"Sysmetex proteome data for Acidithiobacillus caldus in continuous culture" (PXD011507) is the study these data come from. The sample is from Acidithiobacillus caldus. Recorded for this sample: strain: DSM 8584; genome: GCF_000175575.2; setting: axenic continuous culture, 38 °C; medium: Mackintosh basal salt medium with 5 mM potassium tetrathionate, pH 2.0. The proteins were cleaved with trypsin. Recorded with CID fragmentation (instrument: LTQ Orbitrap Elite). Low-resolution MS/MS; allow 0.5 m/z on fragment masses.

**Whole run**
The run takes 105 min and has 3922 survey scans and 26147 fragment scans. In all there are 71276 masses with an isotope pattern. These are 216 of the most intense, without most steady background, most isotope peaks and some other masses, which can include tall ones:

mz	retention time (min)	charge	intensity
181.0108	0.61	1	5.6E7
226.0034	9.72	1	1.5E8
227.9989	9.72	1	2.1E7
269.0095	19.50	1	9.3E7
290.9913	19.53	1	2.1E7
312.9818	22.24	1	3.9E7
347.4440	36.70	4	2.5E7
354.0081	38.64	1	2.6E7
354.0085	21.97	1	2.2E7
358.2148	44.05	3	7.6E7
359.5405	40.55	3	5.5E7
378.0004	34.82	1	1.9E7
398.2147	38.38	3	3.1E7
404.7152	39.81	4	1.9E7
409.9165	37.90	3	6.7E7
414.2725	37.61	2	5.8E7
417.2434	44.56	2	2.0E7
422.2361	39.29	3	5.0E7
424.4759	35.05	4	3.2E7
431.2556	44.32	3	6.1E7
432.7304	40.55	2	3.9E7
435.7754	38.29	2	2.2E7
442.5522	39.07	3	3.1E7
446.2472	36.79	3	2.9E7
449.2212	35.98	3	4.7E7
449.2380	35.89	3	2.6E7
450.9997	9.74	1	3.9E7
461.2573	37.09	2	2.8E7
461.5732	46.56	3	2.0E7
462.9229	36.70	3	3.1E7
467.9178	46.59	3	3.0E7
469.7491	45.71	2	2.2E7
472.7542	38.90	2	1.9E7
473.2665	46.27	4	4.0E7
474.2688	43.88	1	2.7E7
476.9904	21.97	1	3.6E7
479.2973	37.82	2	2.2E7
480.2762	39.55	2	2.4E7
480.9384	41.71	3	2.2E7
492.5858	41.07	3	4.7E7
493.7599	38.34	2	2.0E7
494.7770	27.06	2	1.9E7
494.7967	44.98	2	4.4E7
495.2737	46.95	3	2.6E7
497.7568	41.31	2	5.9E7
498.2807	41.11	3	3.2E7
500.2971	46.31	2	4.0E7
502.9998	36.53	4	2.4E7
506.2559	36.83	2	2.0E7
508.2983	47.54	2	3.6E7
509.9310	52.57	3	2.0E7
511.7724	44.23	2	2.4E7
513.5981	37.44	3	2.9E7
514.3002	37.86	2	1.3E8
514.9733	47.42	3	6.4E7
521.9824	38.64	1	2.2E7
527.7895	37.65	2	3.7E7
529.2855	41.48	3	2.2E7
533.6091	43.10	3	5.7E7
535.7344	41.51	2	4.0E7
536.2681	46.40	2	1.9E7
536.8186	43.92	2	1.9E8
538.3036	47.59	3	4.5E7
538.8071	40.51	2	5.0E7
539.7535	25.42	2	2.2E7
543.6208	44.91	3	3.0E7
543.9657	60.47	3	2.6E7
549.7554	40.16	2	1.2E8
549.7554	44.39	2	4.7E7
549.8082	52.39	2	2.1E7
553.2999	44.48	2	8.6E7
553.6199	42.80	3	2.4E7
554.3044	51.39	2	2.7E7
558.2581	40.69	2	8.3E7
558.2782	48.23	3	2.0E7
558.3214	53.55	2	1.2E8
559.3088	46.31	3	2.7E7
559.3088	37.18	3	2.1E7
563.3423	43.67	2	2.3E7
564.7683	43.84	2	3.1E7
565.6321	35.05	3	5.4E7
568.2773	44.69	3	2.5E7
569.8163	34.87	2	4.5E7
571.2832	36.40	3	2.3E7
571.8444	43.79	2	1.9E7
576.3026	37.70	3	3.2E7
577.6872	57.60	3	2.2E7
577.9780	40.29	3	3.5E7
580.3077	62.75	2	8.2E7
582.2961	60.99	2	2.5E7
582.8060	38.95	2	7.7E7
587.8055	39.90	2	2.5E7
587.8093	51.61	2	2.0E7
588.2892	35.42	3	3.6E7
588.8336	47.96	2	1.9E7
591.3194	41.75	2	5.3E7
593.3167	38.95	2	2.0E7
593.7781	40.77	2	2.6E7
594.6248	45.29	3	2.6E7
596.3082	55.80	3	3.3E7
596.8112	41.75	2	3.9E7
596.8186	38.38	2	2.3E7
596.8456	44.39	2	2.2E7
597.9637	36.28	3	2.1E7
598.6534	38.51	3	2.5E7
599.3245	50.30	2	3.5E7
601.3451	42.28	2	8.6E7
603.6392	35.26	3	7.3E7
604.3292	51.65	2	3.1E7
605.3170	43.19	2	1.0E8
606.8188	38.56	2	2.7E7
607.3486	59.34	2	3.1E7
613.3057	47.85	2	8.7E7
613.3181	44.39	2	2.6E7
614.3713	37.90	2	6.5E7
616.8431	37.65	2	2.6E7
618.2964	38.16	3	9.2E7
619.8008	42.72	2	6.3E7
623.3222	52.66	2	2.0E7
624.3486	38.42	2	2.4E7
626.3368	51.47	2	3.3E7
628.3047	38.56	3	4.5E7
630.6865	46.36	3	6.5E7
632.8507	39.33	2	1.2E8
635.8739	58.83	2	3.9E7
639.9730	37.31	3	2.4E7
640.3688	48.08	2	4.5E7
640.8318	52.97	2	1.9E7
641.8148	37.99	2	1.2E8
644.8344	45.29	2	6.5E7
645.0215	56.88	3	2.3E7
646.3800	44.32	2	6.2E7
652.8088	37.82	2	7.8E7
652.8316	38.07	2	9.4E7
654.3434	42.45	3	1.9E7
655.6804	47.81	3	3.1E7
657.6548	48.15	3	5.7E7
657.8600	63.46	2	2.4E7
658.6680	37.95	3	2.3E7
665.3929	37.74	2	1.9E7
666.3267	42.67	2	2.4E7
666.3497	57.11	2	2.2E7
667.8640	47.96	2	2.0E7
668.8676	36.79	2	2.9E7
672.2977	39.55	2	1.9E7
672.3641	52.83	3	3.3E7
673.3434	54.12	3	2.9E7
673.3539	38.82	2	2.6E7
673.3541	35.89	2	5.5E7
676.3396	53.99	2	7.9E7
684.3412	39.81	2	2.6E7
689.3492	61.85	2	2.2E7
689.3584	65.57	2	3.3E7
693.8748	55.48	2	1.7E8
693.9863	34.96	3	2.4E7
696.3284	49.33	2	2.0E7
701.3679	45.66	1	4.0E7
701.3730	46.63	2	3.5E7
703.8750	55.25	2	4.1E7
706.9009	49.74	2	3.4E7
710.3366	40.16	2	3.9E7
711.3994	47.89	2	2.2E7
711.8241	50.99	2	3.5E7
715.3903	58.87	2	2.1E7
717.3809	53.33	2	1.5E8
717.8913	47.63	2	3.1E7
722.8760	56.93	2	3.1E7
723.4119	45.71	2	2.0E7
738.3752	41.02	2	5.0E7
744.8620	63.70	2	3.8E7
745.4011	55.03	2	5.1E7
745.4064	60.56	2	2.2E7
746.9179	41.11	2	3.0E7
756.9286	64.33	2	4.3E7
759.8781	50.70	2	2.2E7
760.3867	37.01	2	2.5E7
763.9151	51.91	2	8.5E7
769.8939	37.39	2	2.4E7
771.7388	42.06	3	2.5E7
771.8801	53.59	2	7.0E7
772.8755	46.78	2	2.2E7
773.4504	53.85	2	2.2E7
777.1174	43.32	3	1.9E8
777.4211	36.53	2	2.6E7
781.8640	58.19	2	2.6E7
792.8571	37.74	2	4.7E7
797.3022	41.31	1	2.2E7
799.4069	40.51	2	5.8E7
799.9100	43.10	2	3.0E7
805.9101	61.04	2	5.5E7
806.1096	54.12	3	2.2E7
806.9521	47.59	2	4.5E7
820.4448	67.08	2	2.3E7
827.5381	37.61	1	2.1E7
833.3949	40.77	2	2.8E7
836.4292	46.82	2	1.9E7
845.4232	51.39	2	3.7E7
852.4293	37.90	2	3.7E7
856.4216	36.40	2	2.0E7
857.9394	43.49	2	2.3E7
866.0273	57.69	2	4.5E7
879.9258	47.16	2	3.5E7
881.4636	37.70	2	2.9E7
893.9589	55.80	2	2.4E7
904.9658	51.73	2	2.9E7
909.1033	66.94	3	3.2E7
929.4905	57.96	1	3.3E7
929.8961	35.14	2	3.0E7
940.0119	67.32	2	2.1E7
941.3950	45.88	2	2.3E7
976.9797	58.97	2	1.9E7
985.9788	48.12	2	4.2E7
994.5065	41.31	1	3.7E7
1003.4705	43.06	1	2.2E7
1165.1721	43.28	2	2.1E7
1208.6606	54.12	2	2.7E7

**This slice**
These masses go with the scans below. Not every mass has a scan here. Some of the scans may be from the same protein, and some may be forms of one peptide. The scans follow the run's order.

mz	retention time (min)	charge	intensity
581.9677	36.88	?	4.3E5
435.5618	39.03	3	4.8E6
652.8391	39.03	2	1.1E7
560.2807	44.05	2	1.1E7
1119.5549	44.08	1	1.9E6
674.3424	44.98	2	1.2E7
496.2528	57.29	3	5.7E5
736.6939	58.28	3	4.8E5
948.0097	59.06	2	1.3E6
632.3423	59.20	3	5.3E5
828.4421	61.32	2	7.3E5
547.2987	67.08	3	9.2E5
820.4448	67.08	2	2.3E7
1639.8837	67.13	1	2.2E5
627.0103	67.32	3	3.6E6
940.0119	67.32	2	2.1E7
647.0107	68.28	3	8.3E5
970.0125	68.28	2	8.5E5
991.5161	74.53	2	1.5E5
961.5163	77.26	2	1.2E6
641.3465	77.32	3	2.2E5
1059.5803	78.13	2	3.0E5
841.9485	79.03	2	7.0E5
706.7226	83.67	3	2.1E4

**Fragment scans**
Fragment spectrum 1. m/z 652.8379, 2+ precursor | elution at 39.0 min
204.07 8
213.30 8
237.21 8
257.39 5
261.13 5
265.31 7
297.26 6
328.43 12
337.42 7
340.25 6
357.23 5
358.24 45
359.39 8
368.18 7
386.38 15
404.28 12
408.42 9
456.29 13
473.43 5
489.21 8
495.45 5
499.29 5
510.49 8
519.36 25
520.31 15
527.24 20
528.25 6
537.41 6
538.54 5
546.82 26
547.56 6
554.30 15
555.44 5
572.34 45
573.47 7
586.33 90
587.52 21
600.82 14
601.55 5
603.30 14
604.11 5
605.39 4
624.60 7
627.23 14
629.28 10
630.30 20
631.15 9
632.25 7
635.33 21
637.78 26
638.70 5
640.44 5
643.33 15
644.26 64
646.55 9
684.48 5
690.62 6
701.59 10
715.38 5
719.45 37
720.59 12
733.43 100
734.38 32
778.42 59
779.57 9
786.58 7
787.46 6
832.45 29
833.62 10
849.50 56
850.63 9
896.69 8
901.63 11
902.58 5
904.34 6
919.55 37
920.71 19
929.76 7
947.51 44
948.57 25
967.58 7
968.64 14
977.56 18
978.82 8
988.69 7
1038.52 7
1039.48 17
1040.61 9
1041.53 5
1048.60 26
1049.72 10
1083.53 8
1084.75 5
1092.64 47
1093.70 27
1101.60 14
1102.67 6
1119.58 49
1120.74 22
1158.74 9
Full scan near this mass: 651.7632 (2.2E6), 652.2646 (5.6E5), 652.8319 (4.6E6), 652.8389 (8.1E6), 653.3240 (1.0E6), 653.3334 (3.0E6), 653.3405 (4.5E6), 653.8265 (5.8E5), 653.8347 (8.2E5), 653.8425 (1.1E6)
Fragment assignments: y2 = 204.07 | y3 = 261.13 | y4-H2O = 340.25 | y4 = 358.24 | y4 iso1 = 359.39 | b4-H2O = 368.18 | b4 = 386.38 | b5-NH3 = 456.29 | y5 = 489.21 | b6-H2O = 554.30 | b6 = 572.34 | b6 iso1 = 573.47 | y6 = 586.33 | y6 iso1 = 587.52 | precursor-H2O 2+ = 644.26 | y7-H2O = 715.38 | b7 = 719.45 | b7 iso1 = 720.59 | y7 = 733.43 | y7 iso1 = 734.38 | y8 = 832.45 | y8 iso1 = 833.62 | y9 = 919.55 | y9 iso1 = 920.71 | b9 = 947.51 | b9 iso1 = 948.57 | y10 = 1048.60 | y10 iso1 = 1049.72 | b11-H2O = 1083.53 | b11 = 1101.60 | b11 iso1 = 1102.67 | y11 = 1119.58 | y11 iso1 = 1120.74 | b12 = 1158.74
Candidates:
1. GKAESVFPMPGGK (0.99)
Source protein: Peroxiredoxin (BAE27_10175, A0A1E7YLH9)

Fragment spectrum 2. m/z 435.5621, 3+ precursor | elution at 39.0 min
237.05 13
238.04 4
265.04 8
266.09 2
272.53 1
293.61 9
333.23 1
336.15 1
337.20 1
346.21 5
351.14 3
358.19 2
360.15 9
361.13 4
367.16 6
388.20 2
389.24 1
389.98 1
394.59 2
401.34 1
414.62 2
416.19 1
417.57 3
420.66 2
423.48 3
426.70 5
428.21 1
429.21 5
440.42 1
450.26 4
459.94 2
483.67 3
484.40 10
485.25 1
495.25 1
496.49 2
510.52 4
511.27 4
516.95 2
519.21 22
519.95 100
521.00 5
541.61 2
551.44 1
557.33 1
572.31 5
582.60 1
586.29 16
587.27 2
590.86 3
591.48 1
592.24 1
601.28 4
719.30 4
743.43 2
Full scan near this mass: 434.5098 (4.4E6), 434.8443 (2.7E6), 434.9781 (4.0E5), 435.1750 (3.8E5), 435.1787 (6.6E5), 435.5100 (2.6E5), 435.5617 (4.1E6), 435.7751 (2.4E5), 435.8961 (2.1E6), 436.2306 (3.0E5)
Same neutral mass as scan 1, at another charge and at about the same time. Recurring here: that scan's b6, b7 and y6.
Fragment assignments: b5 2+ = 237.05 | y6 2+ = 293.61 | b7 2+ = 360.15 | y7 2+ = 367.16 | b6 = 572.31 | y6 = 586.29 | y6 iso1 = 587.27 | b7 = 719.30
Candidates:
1. GKAESVFPMPGGK (0.98)
Source protein: Peroxiredoxin (BAE27_10175, A0A1E7YLH9)

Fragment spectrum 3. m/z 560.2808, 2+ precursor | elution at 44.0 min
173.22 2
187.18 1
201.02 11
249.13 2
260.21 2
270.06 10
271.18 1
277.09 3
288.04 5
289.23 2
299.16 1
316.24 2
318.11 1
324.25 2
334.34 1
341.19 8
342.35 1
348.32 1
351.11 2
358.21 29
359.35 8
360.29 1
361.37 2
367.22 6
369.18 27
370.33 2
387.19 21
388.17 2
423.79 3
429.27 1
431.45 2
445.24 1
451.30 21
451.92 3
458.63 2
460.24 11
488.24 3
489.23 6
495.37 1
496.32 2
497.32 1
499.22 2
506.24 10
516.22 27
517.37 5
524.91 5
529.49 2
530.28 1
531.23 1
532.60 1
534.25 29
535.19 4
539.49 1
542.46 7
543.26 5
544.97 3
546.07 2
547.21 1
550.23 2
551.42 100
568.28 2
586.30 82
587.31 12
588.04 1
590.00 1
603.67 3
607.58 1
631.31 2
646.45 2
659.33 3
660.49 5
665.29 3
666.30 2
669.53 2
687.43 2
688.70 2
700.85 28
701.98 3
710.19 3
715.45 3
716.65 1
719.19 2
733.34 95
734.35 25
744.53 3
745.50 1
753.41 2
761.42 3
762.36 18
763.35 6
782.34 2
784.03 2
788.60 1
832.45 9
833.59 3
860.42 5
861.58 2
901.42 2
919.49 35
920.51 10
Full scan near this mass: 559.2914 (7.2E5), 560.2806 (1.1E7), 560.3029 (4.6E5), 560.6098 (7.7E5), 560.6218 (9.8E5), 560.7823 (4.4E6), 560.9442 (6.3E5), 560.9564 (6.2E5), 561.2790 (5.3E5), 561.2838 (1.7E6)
Against scan 1, the neutral mass is about 185.11 Da lighter. Recurring here: scan 1's y4, y5, y6, y7, y8 and y9. Shifted by that mass: scan 1's b4 to 201.02 (b2 here), b6 to 387.19 (b4 here), b7 to 534.25 (b5 here), b9 to 762.36 (b7 here).
Fragment assignments: b2 = 201.02 | b3-H2O = 270.06 | b3 = 288.04 | y4-NH3 = 341.19 | y4 = 358.21 | y4 iso1 = 359.35 | y7 2+ = 367.22 | b4-H2O = 369.18 | b4-H2O iso1 = 370.33 | b4 = 387.19 | b4 iso1 = 388.17 | y9-H2O 2+ = 451.30 | y9 2+ = 460.24 | y5 = 489.23 | a5 = 506.24 | b5-H2O = 516.22 | b5-H2O iso1 = 517.37 | b5 = 534.25 | b5 iso1 = 535.19 | precursor-H2O 2+ = 551.42 | y6 = 586.30 | y6 iso1 = 587.31 | b6 = 631.31 | y7 = 733.34 | y7 iso1 = 734.35 | b7 = 762.36 | b7 iso1 = 763.35 | y8 = 832.45 | y8 iso1 = 833.59 | y9 = 919.49 | y9 iso1 = 920.51
Candidates:
1. AESVFPMPGGK (0.99)
Source protein: Peroxiredoxin (BAE27_10175, A0A1E7YLH9)

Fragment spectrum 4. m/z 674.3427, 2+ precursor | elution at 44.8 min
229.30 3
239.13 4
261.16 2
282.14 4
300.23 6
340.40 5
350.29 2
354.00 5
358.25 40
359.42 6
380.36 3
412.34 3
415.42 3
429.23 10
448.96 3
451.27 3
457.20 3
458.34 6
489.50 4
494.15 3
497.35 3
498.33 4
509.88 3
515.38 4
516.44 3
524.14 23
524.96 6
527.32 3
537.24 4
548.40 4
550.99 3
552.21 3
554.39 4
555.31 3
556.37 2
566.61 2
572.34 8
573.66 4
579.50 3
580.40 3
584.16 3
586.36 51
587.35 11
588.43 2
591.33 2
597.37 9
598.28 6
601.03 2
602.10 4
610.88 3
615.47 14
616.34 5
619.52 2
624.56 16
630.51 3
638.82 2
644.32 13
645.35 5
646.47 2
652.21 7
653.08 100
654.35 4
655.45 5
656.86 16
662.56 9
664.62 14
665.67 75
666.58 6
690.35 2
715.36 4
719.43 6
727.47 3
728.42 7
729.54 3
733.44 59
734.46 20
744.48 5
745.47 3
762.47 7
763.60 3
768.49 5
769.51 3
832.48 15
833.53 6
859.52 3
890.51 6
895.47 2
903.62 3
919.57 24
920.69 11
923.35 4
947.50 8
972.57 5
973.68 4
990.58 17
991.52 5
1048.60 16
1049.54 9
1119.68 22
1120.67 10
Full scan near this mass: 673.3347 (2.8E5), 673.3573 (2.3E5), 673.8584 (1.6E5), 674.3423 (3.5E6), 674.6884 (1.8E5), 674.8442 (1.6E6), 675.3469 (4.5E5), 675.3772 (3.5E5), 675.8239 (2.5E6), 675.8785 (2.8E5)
Against scan 2, the neutral mass is about 43.01 Da heavier. Recurring here: that scan's y6. Shifted by that mass: scan 2's b6 to 615.47, b7 to 762.47.
Fragment assignments: b2 = 229.30 | y3 = 261.16 | b3-H2O = 282.14 | b3 = 300.23 | y4 = 358.25 | y4 iso1 = 359.42 | b4-NH3 = 412.34 | b4 = 429.23 | b5-H2O = 498.33 | y6 = 586.36 | y6 iso1 = 587.35 | b6-H2O = 597.37 | b6 = 615.47 | b6 iso1 = 616.34 | y12 2+ = 624.56 | precursor-H2O 2+ = 665.67 | y7 = 733.44 | y7 iso1 = 734.46 | b7-H2O = 744.48 | b7 = 762.47 | b7 iso1 = 763.60 | y8 = 832.48 | y8 iso1 = 833.53 | b8 = 859.52 | y9 = 919.57 | y9 iso1 = 920.69 | b9-H2O = 972.57 | b9-H2O iso1 = 973.68 | b9 = 990.58 | b9 iso1 = 991.52 | y10 = 1048.60 | y10 iso1 = 1049.54 | y11 = 1119.68 | y11 iso1 = 1120.67
Candidates:
1. (+43.01)-GKAESVFPMPGGK (0.80)
Source protein: Peroxiredoxin (BAE27_10175, A0A1E7YLH9), if the peptide is right

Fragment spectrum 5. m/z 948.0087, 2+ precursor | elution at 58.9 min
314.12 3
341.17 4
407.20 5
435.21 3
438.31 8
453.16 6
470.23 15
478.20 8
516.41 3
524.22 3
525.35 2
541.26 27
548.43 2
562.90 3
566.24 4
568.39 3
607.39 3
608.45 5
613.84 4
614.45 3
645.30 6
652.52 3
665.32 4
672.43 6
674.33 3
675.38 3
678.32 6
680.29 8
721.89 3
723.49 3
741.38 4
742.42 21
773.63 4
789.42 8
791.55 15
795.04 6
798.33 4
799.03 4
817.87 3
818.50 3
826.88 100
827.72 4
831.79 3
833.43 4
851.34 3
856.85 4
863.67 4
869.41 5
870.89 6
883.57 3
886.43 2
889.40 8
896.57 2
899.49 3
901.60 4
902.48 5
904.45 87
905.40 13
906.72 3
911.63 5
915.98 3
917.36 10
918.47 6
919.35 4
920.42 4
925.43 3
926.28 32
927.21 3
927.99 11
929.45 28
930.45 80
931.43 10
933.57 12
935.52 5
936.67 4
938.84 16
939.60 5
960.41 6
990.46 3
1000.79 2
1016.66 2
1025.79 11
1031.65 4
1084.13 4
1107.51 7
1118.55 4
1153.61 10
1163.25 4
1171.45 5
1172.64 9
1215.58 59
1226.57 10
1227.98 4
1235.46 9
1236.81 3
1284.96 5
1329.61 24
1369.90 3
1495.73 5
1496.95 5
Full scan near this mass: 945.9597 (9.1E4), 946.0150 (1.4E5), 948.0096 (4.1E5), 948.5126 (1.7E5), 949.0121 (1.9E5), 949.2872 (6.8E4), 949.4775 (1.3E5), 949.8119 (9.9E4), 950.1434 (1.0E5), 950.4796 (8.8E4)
Fragment assignments: b4-H2O = 435.21 | b4 = 453.16 | b5-H2O = 548.43 | b5 = 566.24 | y7 = 645.30 | b6 = 680.29 | y8 = 742.42 | y17 2+ = 826.88 | y9 = 889.40 | b9-H2O = 917.36 | b9 = 935.52 | precursor-H2O 2+ = 938.84 | y10 = 960.41 | y11 = 1031.65 | y12 = 1118.55 | b11 = 1153.61 | y13 = 1215.58 | y14 = 1329.61
Candidates:
1. EIPLLNPSAAM(+15.99)PTLGAAGR (0.99)
Source protein: Peroxiredoxin (BAE27_10175, A0A1E7YLH9)

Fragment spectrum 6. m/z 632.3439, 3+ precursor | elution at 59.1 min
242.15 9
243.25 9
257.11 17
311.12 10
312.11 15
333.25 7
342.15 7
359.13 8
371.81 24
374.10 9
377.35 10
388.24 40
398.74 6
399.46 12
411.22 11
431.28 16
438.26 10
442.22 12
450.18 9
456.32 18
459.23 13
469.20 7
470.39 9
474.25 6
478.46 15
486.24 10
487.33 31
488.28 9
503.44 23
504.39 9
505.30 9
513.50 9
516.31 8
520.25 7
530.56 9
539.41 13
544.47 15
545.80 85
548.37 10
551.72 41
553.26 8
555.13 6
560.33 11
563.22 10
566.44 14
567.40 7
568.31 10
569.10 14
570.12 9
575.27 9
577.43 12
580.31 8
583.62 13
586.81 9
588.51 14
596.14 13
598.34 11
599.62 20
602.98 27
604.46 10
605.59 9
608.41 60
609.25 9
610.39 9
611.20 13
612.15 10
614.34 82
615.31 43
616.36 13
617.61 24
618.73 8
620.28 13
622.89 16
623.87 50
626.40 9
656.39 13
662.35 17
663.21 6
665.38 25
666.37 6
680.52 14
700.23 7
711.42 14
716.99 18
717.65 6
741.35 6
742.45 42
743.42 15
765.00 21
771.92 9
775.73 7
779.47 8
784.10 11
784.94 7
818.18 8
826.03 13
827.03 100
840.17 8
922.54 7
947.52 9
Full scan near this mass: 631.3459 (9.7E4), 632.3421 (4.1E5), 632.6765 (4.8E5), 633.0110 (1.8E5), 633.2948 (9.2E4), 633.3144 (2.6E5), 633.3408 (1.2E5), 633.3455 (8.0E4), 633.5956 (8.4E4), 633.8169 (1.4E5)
The same neutral mass as scan 5, in a different charge state and at about the same time. Recurring here: that scan's b5, b6, y8 and y17 2+.
Fragment assignments: y4 = 374.10 | y5 = 431.28 | y11 2+ = 516.31 | y6 = 544.47 | b5-H2O = 548.37 | b5 = 566.44 | b11 2+ = 577.43 | y13 2+ = 608.41 | b6-H2O = 662.35 | b6-H2O iso1 = 663.21 | y14 2+ = 665.38 | b6 = 680.52 | y8 = 742.45 | y8 iso1 = 743.42 | y17 2+ = 827.03
Candidates:
1. EIPLLNPSAAM(+15.99)PTLGAAGR (0.90)
Source protein: Peroxiredoxin (BAE27_10175, A0A1E7YLH9)

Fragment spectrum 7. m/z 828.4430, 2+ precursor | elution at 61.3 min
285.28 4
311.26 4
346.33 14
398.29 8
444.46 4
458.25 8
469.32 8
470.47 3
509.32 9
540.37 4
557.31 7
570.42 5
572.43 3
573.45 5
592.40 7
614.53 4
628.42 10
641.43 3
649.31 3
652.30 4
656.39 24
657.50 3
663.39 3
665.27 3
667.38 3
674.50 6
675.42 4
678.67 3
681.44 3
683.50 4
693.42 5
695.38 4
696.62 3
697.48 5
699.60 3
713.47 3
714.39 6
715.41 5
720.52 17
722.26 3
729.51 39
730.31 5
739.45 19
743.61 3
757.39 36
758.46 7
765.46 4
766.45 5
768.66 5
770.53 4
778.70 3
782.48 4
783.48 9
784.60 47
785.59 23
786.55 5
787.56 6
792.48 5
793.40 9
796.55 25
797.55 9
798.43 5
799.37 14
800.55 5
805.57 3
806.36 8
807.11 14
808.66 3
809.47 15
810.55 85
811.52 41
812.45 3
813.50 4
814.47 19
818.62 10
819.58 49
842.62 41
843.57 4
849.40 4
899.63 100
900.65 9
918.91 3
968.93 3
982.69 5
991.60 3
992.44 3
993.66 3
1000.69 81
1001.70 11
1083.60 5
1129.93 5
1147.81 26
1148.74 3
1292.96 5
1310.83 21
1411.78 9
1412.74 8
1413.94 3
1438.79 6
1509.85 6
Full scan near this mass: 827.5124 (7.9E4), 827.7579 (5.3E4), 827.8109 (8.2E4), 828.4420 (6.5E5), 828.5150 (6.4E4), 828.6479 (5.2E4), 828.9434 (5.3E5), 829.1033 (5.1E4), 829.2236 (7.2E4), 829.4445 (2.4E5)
Fragment assignments: b3 = 346.33 | y4 = 444.46 | b4 = 509.32 | y5 = 573.45 | a5 = 628.42 | b5 = 656.39 | y6 = 674.50 | y13-H2O 2+ = 720.52 | y13 2+ or a6 = 729.51 | b6-H2O = 739.45 | b6 = 757.39 | b6 iso1 = 758.46 | b7-H2O = 796.55 | b7-H2O iso1 = 797.55 | b7 = 814.47 | precursor-H2O 2+ = 819.58 | y8 = 842.62 | y8 iso1 = 843.57 | y9 = 899.63 | y9 iso1 = 900.65 | y10 = 1000.69 | y10 iso1 = 1001.70 | b10 = 1083.60 | y11 = 1147.81 | y11 iso1 = 1148.74 | y12 = 1310.83 | b13 = 1438.79 | b14 = 1509.85
Candidates:
1. VVM(+15.99)YFTGPATELLAK (0.99)
Source protein: Peroxiredoxin (BAE27_10175, A0A1E7YLH9)

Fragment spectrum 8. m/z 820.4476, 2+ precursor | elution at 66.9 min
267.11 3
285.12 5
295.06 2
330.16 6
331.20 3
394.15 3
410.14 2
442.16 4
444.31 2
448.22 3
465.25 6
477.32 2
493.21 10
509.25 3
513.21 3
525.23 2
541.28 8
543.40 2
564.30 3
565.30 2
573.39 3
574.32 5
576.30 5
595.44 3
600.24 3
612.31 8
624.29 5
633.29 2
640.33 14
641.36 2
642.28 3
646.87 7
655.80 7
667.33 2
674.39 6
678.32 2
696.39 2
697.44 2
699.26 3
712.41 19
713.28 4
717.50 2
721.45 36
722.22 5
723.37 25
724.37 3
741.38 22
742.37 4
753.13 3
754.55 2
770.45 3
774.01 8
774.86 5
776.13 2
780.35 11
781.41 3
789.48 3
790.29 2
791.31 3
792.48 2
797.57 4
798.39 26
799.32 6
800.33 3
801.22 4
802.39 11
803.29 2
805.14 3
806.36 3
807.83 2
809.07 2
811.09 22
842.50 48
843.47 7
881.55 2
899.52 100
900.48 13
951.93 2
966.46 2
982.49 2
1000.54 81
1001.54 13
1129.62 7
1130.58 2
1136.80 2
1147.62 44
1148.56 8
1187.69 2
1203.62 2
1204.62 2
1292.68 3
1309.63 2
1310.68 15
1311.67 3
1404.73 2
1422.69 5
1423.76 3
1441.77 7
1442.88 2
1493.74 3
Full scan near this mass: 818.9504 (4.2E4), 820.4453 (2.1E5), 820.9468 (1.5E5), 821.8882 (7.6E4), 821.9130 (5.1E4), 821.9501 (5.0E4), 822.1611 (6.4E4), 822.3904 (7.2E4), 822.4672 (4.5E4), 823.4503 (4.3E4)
Compared with scan 7, this peptide measures about 15.99 Da lighter. Recurring here: that scan's y4, y5, y6, y8, y9, y10, y11 and y12. Moved by the same mass: scan 7's b3 to 330.16, b4 to 493.21, b5 to 640.33, b6 to 741.38, b7 to 798.39.
Fragment assignments: b3 = 330.16 | y3 = 331.20 | y4 = 444.31 | a4 = 465.25 | b4 = 493.21 | y5 = 573.39 | y11 2+ = 574.32 | a5 = 612.31 | b5 = 640.33 | b5 iso1 = 641.36 | y6 = 674.39 | y13-H2O 2+ = 712.41 | y13 2+ = 721.45 | b6-H2O = 723.37 | b6 = 741.38 | b6 iso1 = 742.37 | b7-H2O = 780.35 | b7-H2O iso1 = 781.41 | b7 = 798.39 | b7 iso1 = 799.32 | precursor-H2O 2+ = 811.09 | y8 = 842.50 | y8 iso1 = 843.47 | y9-H2O = 881.55 | y9 = 899.52 | y9 iso1 = 900.48 | b9 = 966.46 | y10 = 1000.54 | y10 iso1 = 1001.54 | y11-H2O = 1129.62 | y11 = 1147.62 | y11 iso1 = 1148.56 | y12-H2O = 1292.68 | b12 = 1309.63 | y12 = 1310.68 | y12 iso1 = 1311.67 | b13-H2O = 1404.73 | b13 = 1422.69 | y13 = 1441.77 | y13 iso1 = 1442.88 | b14 = 1493.74
Candidates:
1. VVMYFTGPATELLAK (0.99)
Source protein: Peroxiredoxin (BAE27_10175, A0A1E7YLH9)

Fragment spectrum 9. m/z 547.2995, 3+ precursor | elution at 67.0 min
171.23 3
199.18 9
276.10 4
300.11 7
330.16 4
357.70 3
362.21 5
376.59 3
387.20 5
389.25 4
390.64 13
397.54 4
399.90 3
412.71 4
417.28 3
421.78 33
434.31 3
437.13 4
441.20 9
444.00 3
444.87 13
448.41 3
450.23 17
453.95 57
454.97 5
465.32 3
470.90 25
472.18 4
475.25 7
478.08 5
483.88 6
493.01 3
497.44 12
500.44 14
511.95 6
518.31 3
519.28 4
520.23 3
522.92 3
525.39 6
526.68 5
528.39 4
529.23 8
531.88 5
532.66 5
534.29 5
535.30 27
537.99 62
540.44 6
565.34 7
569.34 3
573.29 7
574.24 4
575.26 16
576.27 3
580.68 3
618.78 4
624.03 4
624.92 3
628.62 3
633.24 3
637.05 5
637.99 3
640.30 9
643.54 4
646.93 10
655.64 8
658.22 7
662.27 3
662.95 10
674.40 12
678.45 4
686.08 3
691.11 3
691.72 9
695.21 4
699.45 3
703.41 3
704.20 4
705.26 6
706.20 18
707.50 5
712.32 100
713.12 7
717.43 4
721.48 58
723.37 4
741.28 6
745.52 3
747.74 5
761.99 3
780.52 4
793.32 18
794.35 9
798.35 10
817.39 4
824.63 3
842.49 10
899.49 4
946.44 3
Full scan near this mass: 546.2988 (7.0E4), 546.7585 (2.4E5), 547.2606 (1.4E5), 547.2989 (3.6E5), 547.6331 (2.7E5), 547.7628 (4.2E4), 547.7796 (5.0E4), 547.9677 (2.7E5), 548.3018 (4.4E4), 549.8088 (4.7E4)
The same neutral mass as scan 8, in a different charge state and at about the same time. Recurring here: that scan's b5, b6, b7, y5, y6, y8, y9 and y13 2+.
Fragment assignments: b2 = 199.18 | b3 = 330.16 | b7-H2O 2+ = 390.64 | y8 2+ = 421.78 | y9-H2O 2+ = 441.20 | y9 2+ = 450.23 | y5 = 573.29 | b5 = 640.30 | b12 2+ or y12 2+ = 655.64 | y6 = 674.40 | b13 2+ = 712.32 | y13 2+ = 721.48 | b6-H2O = 723.37 | b6 = 741.28 | y7 = 745.52 | b7 = 798.35 | y8 = 842.49 | y9 = 899.49
Candidates:
1. VVMYFTGPATELLAK (0.99)
Source protein: Peroxiredoxin (BAE27_10175, A0A1E7YLH9)

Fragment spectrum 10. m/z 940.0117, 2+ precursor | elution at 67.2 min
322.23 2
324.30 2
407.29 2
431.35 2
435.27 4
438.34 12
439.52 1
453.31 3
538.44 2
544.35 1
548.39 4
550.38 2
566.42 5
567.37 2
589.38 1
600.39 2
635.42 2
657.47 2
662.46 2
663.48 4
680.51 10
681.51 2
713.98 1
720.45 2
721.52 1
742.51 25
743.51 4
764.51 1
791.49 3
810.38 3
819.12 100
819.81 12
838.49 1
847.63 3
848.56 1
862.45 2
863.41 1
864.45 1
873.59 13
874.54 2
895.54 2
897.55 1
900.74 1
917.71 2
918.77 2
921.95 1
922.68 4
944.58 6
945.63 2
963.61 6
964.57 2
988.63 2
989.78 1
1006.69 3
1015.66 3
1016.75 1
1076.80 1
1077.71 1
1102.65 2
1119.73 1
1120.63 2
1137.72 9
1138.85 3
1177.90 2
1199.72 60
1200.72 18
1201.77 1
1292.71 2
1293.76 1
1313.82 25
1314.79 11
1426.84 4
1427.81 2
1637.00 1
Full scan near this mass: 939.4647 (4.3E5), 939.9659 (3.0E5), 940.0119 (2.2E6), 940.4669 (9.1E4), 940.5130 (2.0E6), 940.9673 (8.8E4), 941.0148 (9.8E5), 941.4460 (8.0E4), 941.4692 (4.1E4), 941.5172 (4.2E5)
Against scan 5, the neutral mass is about 15.99 Da lighter. Shared peaks include that scan's b4, b5, b6 and y8. Moved by the same mass: scan 5's b11 to 1137.72, y9 to 873.59, y10 to 944.58, y11 to 1015.66, y12 to 1102.65.
Fragment assignments: y5 = 431.35 | b4-H2O = 435.27 | b4 = 453.31 | b5-H2O = 548.39 | b5 = 566.42 | b5 iso1 = 567.37 | b6-H2O = 662.46 | b6-NH3 = 663.48 | b6 = 680.51 | b6 iso1 = 681.51 | y8 = 742.51 | y8 iso1 = 743.51 | y17 2+ = 819.12 | b8-NH3 = 847.63 | b8-NH3 iso1 = 848.56 | y9 = 873.59 | y9 iso1 = 874.54 | y10 = 944.58 | y10 iso1 = 945.63 | b10 = 1006.69 | y11 = 1015.66 | y11 iso1 = 1016.75 | y12 = 1102.65 | b11 = 1137.72 | b11 iso1 = 1138.85 | y13 = 1199.72 | y13 iso1 = 1200.72 | y14 = 1313.82 | y14 iso1 = 1314.79 | y15 = 1426.84 | y15 iso1 = 1427.81
Candidates:
1. EIPLLNPSAAMPTLGAAGR (0.99)
Source protein: Peroxiredoxin (BAE27_10175, A0A1E7YLH9)

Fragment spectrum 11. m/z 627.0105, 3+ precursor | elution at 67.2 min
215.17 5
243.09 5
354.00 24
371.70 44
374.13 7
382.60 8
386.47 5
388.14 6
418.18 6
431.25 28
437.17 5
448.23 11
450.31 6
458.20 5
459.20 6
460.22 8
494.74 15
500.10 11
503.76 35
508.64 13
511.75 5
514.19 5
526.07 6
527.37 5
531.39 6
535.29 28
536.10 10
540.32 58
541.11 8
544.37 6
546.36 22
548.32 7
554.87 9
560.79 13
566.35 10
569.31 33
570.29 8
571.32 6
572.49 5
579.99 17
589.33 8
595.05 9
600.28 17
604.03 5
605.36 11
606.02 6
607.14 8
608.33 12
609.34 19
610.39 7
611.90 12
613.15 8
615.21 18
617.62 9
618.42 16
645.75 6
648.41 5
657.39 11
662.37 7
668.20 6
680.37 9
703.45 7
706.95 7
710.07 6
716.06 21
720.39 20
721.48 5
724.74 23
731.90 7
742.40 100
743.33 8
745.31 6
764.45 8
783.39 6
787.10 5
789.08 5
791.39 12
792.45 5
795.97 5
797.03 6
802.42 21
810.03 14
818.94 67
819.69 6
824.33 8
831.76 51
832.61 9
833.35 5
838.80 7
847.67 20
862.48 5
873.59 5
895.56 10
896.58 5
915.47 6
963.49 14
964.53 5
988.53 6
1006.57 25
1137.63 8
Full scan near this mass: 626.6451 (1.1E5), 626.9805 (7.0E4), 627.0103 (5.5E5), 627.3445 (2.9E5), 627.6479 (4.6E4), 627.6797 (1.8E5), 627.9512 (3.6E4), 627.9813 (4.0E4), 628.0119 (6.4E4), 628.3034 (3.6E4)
The same neutral mass as scan 10, in a different charge state and at about the same time. The peaks in common include that scan's b5, b6, b10, b11, y5, y8, y9 and y17 2+.
Fragment assignments: b2 = 243.09 | y8 2+ = 371.70 | y4 = 374.13 | y5 = 431.25 | b10-H2O 2+ = 494.74 | b10 2+ = 503.76 | y11 2+ = 508.64 | y6 = 544.37 | b5-H2O = 548.32 | b5 = 566.35 | b11 2+ = 569.31 | y13 2+ = 600.28 | y14 2+ = 657.39 | b6-H2O = 662.37 | b6 = 680.37 | b14-H2O 2+ = 716.06 | y8 = 742.40 | y8 iso1 = 743.33 | y17 2+ = 818.94 | b17 2+ = 824.33 | y9 = 873.59 | b10 = 1006.57 | b11 = 1137.63
Candidates:
1. EIPLLNPSAAMPTLGAAGR (0.99)
Source protein: Peroxiredoxin (BAE27_10175, A0A1E7YLH9)

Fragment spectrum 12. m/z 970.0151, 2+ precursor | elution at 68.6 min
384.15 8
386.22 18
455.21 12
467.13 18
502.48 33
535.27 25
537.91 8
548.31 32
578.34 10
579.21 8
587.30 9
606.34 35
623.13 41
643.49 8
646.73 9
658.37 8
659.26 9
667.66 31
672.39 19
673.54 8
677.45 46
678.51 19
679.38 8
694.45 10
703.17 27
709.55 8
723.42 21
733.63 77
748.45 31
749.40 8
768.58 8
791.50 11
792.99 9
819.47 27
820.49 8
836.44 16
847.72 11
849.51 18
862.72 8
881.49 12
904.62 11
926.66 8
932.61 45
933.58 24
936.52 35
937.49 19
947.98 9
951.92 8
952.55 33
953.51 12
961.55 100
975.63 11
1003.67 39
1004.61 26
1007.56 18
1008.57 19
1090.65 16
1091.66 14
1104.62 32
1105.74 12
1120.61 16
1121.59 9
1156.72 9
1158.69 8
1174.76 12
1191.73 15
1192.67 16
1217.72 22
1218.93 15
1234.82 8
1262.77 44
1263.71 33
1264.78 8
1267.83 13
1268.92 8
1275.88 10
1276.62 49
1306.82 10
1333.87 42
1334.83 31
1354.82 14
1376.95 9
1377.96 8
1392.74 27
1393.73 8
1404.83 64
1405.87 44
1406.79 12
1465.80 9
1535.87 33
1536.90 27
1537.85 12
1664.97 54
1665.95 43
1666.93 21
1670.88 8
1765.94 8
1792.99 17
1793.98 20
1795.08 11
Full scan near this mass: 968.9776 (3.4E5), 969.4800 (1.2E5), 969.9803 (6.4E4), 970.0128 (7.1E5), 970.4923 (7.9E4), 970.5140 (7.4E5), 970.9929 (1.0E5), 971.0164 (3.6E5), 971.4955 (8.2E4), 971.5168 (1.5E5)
Fragment assignments: b9 2+ = 502.48 | y4 = 535.27 | y5 = 606.34 | b13-H2O 2+ = 658.37 | b13 2+ = 667.66 | b6 = 672.39 | b6 iso1 = 673.54 | y6 = 677.45 | y6 iso1 = 678.51 | y7 = 748.45 | y7 iso1 = 749.40 | b15 2+ = 768.58 | a7 = 791.50 | b7 = 819.47 | b7 iso1 = 820.49 | y8 = 849.51 | a8 = 904.62 | b8 = 932.61 | b8 iso1 = 933.58 | y9 = 936.52 | y9 iso1 = 937.49 | a9 = 975.63 | b9 = 1003.67 | b9 iso1 = 1004.61 | y10 = 1007.56 | b10 = 1090.65 | b10 iso1 = 1091.66 | y11 = 1120.61 | y11 iso1 = 1121.59 | b11-NH3 = 1174.76 | b11 = 1191.73 | b12 = 1262.77 | b12 iso1 = 1263.71 | y12 = 1267.83 | y12 iso1 = 1268.92 | b13 = 1333.87 | b13 iso1 = 1334.83 | b14 = 1404.83 | b14 iso1 = 1405.87 | b15 = 1535.87 | b15 iso1 = 1536.90 | b16 = 1664.97 | b16 iso1 = 1665.95 | y17-NH3 = 1765.94 | b17 = 1792.99 | b17 iso1 = 1793.98
Candidates:
1. RLPSAFFLASTAAAMEQK (0.99)
Source protein: Peroxiredoxin (BAE27_10175, A0A1E7YLH9)

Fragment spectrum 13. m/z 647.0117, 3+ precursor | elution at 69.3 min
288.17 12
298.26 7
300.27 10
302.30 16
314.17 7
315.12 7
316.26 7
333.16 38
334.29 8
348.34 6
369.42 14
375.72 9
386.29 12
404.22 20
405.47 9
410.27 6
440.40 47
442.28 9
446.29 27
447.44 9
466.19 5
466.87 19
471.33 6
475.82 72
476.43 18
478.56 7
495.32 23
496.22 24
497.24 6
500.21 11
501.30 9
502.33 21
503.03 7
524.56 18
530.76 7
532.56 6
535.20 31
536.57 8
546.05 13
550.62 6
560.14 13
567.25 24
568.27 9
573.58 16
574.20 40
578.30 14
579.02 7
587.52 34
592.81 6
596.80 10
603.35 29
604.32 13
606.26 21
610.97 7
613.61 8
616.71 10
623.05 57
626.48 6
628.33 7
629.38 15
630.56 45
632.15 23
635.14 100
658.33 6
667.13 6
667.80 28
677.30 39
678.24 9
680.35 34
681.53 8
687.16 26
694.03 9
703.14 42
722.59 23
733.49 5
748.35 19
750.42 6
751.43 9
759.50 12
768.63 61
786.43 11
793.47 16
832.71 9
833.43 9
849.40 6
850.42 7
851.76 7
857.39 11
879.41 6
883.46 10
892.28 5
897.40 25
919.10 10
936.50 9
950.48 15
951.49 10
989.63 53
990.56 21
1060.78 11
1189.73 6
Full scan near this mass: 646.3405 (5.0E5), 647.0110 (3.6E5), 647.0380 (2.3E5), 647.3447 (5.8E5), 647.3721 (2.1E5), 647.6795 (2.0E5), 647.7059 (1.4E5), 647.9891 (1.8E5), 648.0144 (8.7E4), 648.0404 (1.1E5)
The same neutral mass as scan 12, in a different charge state. Shared peaks include that scan's b9 2+, b15 2+, y4, y5, y6, y7, y8 and y9.
Fragment assignments: y3-H2O = 386.29 | y3 = 404.22 | b7 2+ = 410.27 | b8 2+ = 466.87 | b9 2+ = 502.33 | y4 = 535.20 | b10 2+ = 546.05 | b11-H2O 2+ = 587.52 | y5 = 606.26 | b12-H2O 2+ = 623.05 | b12 2+ = 632.15 | y6 = 677.30 | y6 iso1 = 678.24 | b14-H2O 2+ = 694.03 | b14 2+ = 703.14 | y7 = 748.35 | b15-H2O 2+ = 759.50 | b15 2+ = 768.63 | y8 = 849.40 | y17 2+ = 892.28 | y9 = 936.50
Candidates:
1. RLPSAFFLASTAAAMEQK (0.99)
Source protein: Peroxiredoxin (BAE27_10175, A0A1E7YLH9)

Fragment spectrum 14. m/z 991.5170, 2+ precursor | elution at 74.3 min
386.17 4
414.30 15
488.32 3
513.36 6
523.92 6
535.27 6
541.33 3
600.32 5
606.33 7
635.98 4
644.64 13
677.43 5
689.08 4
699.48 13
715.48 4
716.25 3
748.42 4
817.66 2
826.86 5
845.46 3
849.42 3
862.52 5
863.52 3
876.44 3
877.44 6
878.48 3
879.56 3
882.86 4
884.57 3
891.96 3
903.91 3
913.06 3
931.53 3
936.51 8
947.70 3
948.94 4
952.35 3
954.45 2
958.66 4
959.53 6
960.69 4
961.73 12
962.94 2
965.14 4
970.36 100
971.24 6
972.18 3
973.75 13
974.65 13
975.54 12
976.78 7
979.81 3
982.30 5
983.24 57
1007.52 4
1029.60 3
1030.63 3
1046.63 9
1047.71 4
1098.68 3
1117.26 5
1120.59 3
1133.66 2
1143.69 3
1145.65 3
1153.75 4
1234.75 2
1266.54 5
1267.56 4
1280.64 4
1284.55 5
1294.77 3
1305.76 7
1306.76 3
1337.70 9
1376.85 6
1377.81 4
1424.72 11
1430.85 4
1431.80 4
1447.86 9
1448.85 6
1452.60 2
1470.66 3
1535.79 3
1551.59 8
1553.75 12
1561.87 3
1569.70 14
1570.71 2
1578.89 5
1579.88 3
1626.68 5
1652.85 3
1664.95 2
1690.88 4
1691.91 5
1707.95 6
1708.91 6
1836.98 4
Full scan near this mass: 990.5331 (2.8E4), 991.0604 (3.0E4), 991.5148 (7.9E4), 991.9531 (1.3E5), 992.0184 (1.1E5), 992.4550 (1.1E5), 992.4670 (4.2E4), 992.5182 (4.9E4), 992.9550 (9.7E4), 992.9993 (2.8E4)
Relative to scan 12, the neutral mass is about 43.00 Da heavier. Recurring here: scan 12's y4, y5, y6, y7, y8, y9, y10 and y11. Shifted by that mass: scan 12's b6 to 715.48, b7 to 862.52, b9 to 1046.63, b10 to 1133.66, b11 to 1234.75.
Fragment assignments: y4 = 535.27 | y5 = 606.33 | b12-H2O 2+ = 644.64 | y6 = 677.43 | b6 = 715.48 | y7 = 748.42 | b7-NH3 = 845.46 | y8 = 849.42 | b7 = 862.52 | b7 iso1 = 863.52 | y9 = 936.51 | a8 = 947.70 | b8-NH3 = 958.66 | y10 = 1007.52 | b9-NH3 = 1029.60 | b9 = 1046.63 | b9 iso1 = 1047.71 | y11 = 1120.59 | b10 = 1133.66 | b11 = 1234.75 | b12 = 1305.76 | b12 iso1 = 1306.76 | b13 = 1376.85 | b13 iso1 = 1377.81 | b14-NH3 = 1430.85 | b14-NH3 iso1 = 1431.80 | b14 = 1447.86 | b14 iso1 = 1448.85 | b15-NH3 = 1561.87 | b15 = 1578.89 | b15 iso1 = 1579.88 | y16-NH3 = 1652.85 | b16-NH3 = 1690.88 | b16-NH3 iso1 = 1691.91 | b16 = 1707.95 | b16 iso1 = 1708.91
Candidates:
1. (+43.01)-RLPSAFFLASTAAAMEQK (0.75)
Source protein: Peroxiredoxin (BAE27_10175, A0A1E7YLH9), if the peptide is right

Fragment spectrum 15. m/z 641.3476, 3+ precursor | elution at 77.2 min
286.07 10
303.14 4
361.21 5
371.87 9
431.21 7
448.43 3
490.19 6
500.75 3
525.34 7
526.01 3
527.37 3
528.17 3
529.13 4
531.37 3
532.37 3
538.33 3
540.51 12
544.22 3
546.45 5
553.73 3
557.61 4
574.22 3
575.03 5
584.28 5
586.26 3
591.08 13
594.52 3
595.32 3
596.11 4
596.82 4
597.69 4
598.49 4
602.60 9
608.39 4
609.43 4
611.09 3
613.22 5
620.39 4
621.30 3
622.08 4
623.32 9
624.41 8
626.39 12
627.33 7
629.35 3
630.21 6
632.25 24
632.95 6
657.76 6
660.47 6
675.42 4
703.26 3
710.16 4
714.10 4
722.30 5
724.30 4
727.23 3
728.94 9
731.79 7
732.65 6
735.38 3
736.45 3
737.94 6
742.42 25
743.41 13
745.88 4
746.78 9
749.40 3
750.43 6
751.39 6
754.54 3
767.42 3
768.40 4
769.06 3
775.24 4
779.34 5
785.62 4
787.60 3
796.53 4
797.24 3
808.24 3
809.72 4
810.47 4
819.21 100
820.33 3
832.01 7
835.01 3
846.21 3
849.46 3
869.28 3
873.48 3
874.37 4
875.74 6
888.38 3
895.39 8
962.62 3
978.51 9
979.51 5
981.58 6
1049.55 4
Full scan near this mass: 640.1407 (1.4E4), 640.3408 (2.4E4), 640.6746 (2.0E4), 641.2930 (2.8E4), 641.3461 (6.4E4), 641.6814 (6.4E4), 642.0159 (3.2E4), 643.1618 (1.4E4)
Compared with scan 11, the neutral mass is about 43.01 Da heavier. The peaks in common include scan 11's y5, y6, y8, y8 2+, y9 and y17 2+. Moved by the same mass, divided by the ion's charge: that scan's b2 to 286.07, b10 to 1049.55, b11 2+ to 591.08.
Fragment assignments: b2 = 286.07 | y3 = 303.14 | y8 2+ = 371.87 | y5 = 431.21 | y6 = 544.22 | b11 2+ = 591.08 | y8 = 742.42 | y8 iso1 = 743.41 | b14 2+ = 746.78 | y17 2+ = 819.21 | y9 = 873.48 | b9 = 978.51 | b9 iso1 = 979.51 | b10 = 1049.55
Candidates:
1. (+43.01)-EIPLLNPSAAMPTLGAAGR (0.85)
Source protein: Peroxiredoxin (BAE27_10175, A0A1E7YLH9)

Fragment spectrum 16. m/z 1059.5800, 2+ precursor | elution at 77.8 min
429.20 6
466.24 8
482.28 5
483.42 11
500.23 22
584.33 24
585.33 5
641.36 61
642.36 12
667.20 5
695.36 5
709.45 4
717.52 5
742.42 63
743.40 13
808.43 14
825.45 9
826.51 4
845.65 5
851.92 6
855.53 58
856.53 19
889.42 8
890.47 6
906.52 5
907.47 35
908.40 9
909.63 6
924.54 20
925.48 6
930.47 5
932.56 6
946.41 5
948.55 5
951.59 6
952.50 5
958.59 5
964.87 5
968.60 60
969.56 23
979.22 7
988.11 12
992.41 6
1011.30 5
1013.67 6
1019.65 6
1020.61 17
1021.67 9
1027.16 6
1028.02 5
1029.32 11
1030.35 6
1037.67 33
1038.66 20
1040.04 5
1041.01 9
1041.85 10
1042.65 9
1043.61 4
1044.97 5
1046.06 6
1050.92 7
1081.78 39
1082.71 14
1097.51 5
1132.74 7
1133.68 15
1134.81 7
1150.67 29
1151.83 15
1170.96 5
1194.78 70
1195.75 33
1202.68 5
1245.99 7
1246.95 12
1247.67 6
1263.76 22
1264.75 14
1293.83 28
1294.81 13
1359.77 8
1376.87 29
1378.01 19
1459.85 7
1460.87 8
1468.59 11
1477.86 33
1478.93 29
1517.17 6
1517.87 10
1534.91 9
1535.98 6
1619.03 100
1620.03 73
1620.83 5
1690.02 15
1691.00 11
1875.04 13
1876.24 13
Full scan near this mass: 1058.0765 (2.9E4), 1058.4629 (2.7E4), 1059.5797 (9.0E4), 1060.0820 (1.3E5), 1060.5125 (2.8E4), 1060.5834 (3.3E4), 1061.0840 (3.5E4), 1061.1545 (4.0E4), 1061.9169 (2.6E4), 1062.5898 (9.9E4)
Fragment assignments: b4 = 429.20 | b5-H2O = 482.28 | b5 = 500.23 | y5 = 584.33 | y5 iso1 = 585.33 | y6 = 641.36 | y6 iso1 = 642.36 | b7-NH3 = 695.36 | y7 = 742.42 | y7 iso1 = 743.40 | b8-NH3 = 808.43 | b8 = 825.45 | b8 iso1 = 826.51 | y16 2+ = 845.65 | y8 = 855.53 | y8 iso1 = 856.53 | b9-H2O = 906.52 | b9-NH3 = 907.47 | b9-NH3 iso1 = 908.40 | b9 = 924.54 | b9 iso1 = 925.48 | y9-NH3 = 951.59 | y9 = 968.60 | y9 iso1 = 969.56 | b10-H2O = 1019.65 | b10-NH3 = 1020.61 | b10-NH3 iso1 = 1021.67 | b10 = 1037.67 | b10 iso1 = 1038.66 | y10 = 1081.78 | y10 iso1 = 1082.71 | b11-H2O = 1132.74 | b11-NH3 = 1133.68 | b11-NH3 iso1 = 1134.81 | b11 = 1150.67 | b11 iso1 = 1151.83 | y11 = 1194.78 | y11 iso1 = 1195.75 | b12 = 1263.76 | b12 iso1 = 1264.75 | y12 = 1293.83 | y12 iso1 = 1294.81 | b13-NH3 = 1359.77 | b13 = 1376.87 | b13 iso1 = 1378.01 | b14-H2O = 1459.85 | b14-NH3 = 1460.87 | b14 = 1477.86 | b14 iso1 = 1478.93 | b15-NH3 = 1517.87 | b15 = 1534.91 | b15 iso1 = 1535.98 | y15 = 1619.03 | y15 iso1 = 1620.03 | y16 = 1690.02 | y16 iso1 = 1691.00 | b18 = 1875.04 | b18 iso1 = 1876.24
Candidates:
1. ADNQAPDLVIILITGPENPK (0.99)
Source protein: Peroxiredoxin (BAE27_10175, A0A1E7YLH9)

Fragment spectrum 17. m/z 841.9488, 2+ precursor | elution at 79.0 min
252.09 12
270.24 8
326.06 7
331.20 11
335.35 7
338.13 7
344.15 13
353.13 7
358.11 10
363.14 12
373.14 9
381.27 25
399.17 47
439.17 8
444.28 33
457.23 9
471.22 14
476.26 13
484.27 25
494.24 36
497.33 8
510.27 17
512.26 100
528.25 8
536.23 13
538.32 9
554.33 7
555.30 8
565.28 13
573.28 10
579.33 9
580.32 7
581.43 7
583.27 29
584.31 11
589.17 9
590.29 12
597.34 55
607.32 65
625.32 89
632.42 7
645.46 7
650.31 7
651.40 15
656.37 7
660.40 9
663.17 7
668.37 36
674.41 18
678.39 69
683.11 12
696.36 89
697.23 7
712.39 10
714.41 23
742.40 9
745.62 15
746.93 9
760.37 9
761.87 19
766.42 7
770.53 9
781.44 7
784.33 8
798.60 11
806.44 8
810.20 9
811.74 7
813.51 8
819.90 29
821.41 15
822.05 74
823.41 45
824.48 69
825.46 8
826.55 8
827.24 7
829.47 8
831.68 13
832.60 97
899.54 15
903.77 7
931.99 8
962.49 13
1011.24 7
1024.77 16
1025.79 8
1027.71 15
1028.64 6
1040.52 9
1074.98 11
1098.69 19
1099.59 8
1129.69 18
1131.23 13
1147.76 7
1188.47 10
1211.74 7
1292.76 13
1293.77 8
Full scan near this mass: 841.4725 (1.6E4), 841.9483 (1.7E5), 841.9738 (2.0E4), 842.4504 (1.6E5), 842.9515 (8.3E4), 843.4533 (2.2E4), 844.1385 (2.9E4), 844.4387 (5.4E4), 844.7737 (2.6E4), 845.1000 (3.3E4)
Compared with scan 8, the neutral mass is about 43.00 Da heavier. Shared peaks include that scan's y3, y4, y5, y6, y9 and y11. Shifted by that mass: scan 8's b3 to 373.14, b4 to 536.23, b6 to 784.33.
Fragment assignments: y3 = 331.20 | b3 = 373.14 | y4 = 444.28 | b4 = 536.23 | y5-H2O = 555.30 | y5 = 573.28 | y6-H2O = 656.37 | y6 = 674.41 | y7 = 745.62 | b6-H2O = 766.42 | b6 = 784.33 | b7-H2O = 823.41 | precursor-H2O 2+ = 832.60 | y9 = 899.54 | y11 = 1147.76
Candidates:
1. (+43.01)-VVMYFTGPATELLAK (0.90)
Source protein: Peroxiredoxin (BAE27_10175, A0A1E7YLH9)

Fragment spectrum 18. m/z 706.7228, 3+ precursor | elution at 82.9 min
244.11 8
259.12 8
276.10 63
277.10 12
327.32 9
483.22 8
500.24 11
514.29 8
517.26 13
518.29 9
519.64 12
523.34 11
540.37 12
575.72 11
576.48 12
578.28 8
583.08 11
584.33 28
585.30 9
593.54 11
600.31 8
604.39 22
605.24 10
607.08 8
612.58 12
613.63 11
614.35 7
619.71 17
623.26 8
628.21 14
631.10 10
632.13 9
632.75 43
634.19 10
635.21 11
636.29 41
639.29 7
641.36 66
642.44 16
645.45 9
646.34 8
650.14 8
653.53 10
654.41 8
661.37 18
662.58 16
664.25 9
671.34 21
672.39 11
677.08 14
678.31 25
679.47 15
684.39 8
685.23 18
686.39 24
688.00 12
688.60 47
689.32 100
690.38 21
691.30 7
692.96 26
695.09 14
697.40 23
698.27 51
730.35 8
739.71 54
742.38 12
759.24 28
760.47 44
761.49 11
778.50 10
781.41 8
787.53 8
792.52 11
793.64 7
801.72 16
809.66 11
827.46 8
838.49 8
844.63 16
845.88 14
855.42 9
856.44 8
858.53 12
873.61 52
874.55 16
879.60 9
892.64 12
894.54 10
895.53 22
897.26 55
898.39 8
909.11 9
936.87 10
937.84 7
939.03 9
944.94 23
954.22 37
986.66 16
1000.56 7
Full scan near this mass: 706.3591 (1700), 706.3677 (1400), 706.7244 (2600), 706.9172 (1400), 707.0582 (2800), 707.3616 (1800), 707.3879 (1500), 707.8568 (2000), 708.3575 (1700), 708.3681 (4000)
Same neutral mass as scan 16, in a different charge state, but 5 min later. Shared peaks include that scan's b5, y5, y6, y7 and y8.
Fragment assignments: y2 = 244.11 | b5 = 500.24 | y5 = 584.33 | y5 iso1 = 585.30 | b12 2+ = 632.75 | y6 = 641.36 | y6 iso1 = 642.44 | a7 = 684.39 | b13 2+ = 689.32 | b14 2+ = 739.71 | y7 = 742.38 | y8-NH3 = 838.49 | y8 = 855.42 | b19 2+ = 986.66
Candidates:
1. ADNQAPDLVIILITGPENPK (0.90)
Source protein: Peroxiredoxin (BAE27_10175, A0A1E7YLH9)

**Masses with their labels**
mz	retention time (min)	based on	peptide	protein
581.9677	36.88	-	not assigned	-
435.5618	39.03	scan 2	GKAESVFPMPGGK	Peroxiredoxin (A0A1E7YLH9)
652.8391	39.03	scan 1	GKAESVFPMPGGK	Peroxiredoxin (A0A1E7YLH9)
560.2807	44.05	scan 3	AESVFPMPGGK	Peroxiredoxin (A0A1E7YLH9)
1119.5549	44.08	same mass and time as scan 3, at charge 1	AESVFPMPGGK	Peroxiredoxin (A0A1E7YLH9)
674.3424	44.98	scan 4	(+43.01)-GKAESVFPMPGGK (uncertain)	Peroxiredoxin (A0A1E7YLH9), if the peptide is right
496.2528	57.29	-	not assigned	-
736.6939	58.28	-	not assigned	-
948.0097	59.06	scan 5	EIPLLNPSAAM(+15.99)PTLGAAGR	Peroxiredoxin (A0A1E7YLH9)
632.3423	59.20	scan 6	EIPLLNPSAAM(+15.99)PTLGAAGR	Peroxiredoxin (A0A1E7YLH9)
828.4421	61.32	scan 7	VVM(+15.99)YFTGPATELLAK	Peroxiredoxin (A0A1E7YLH9)
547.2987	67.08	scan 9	VVMYFTGPATELLAK	Peroxiredoxin (A0A1E7YLH9)
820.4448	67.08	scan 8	VVMYFTGPATELLAK	Peroxiredoxin (A0A1E7YLH9)
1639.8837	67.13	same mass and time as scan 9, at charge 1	VVMYFTGPATELLAK	Peroxiredoxin (A0A1E7YLH9)
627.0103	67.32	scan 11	EIPLLNPSAAMPTLGAAGR	Peroxiredoxin (A0A1E7YLH9)
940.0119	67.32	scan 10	EIPLLNPSAAMPTLGAAGR	Peroxiredoxin (A0A1E7YLH9)
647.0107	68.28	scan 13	RLPSAFFLASTAAAMEQK	Peroxiredoxin (A0A1E7YLH9)
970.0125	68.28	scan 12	RLPSAFFLASTAAAMEQK	Peroxiredoxin (A0A1E7YLH9)
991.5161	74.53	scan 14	(+43.01)-RLPSAFFLASTAAAMEQK (uncertain)	Peroxiredoxin (A0A1E7YLH9), if the peptide is right
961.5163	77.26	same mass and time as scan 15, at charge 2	(+43.01)-EIPLLNPSAAMPTLGAAGR	Peroxiredoxin (A0A1E7YLH9)
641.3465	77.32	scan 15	(+43.01)-EIPLLNPSAAMPTLGAAGR	Peroxiredoxin (A0A1E7YLH9)
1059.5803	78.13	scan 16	ADNQAPDLVIILITGPENPK	Peroxiredoxin (A0A1E7YLH9)
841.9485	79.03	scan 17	(+43.01)-VVMYFTGPATELLAK	Peroxiredoxin (A0A1E7YLH9)
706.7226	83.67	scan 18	ADNQAPDLVIILITGPENPK	Peroxiredoxin (A0A1E7YLH9)

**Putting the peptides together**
- Scans 1, 2, 3, 5, 6, 7, 8, 9, 10, 11, 12, 13, 15, 16, 17 and 18: 6 peptides of Peroxiredoxin (BAE27_10175, A0A1E7YLH9). These scans cover residues 2-67 and 103-121 of its 125 residues. Scans 4 and 14 may belong here too.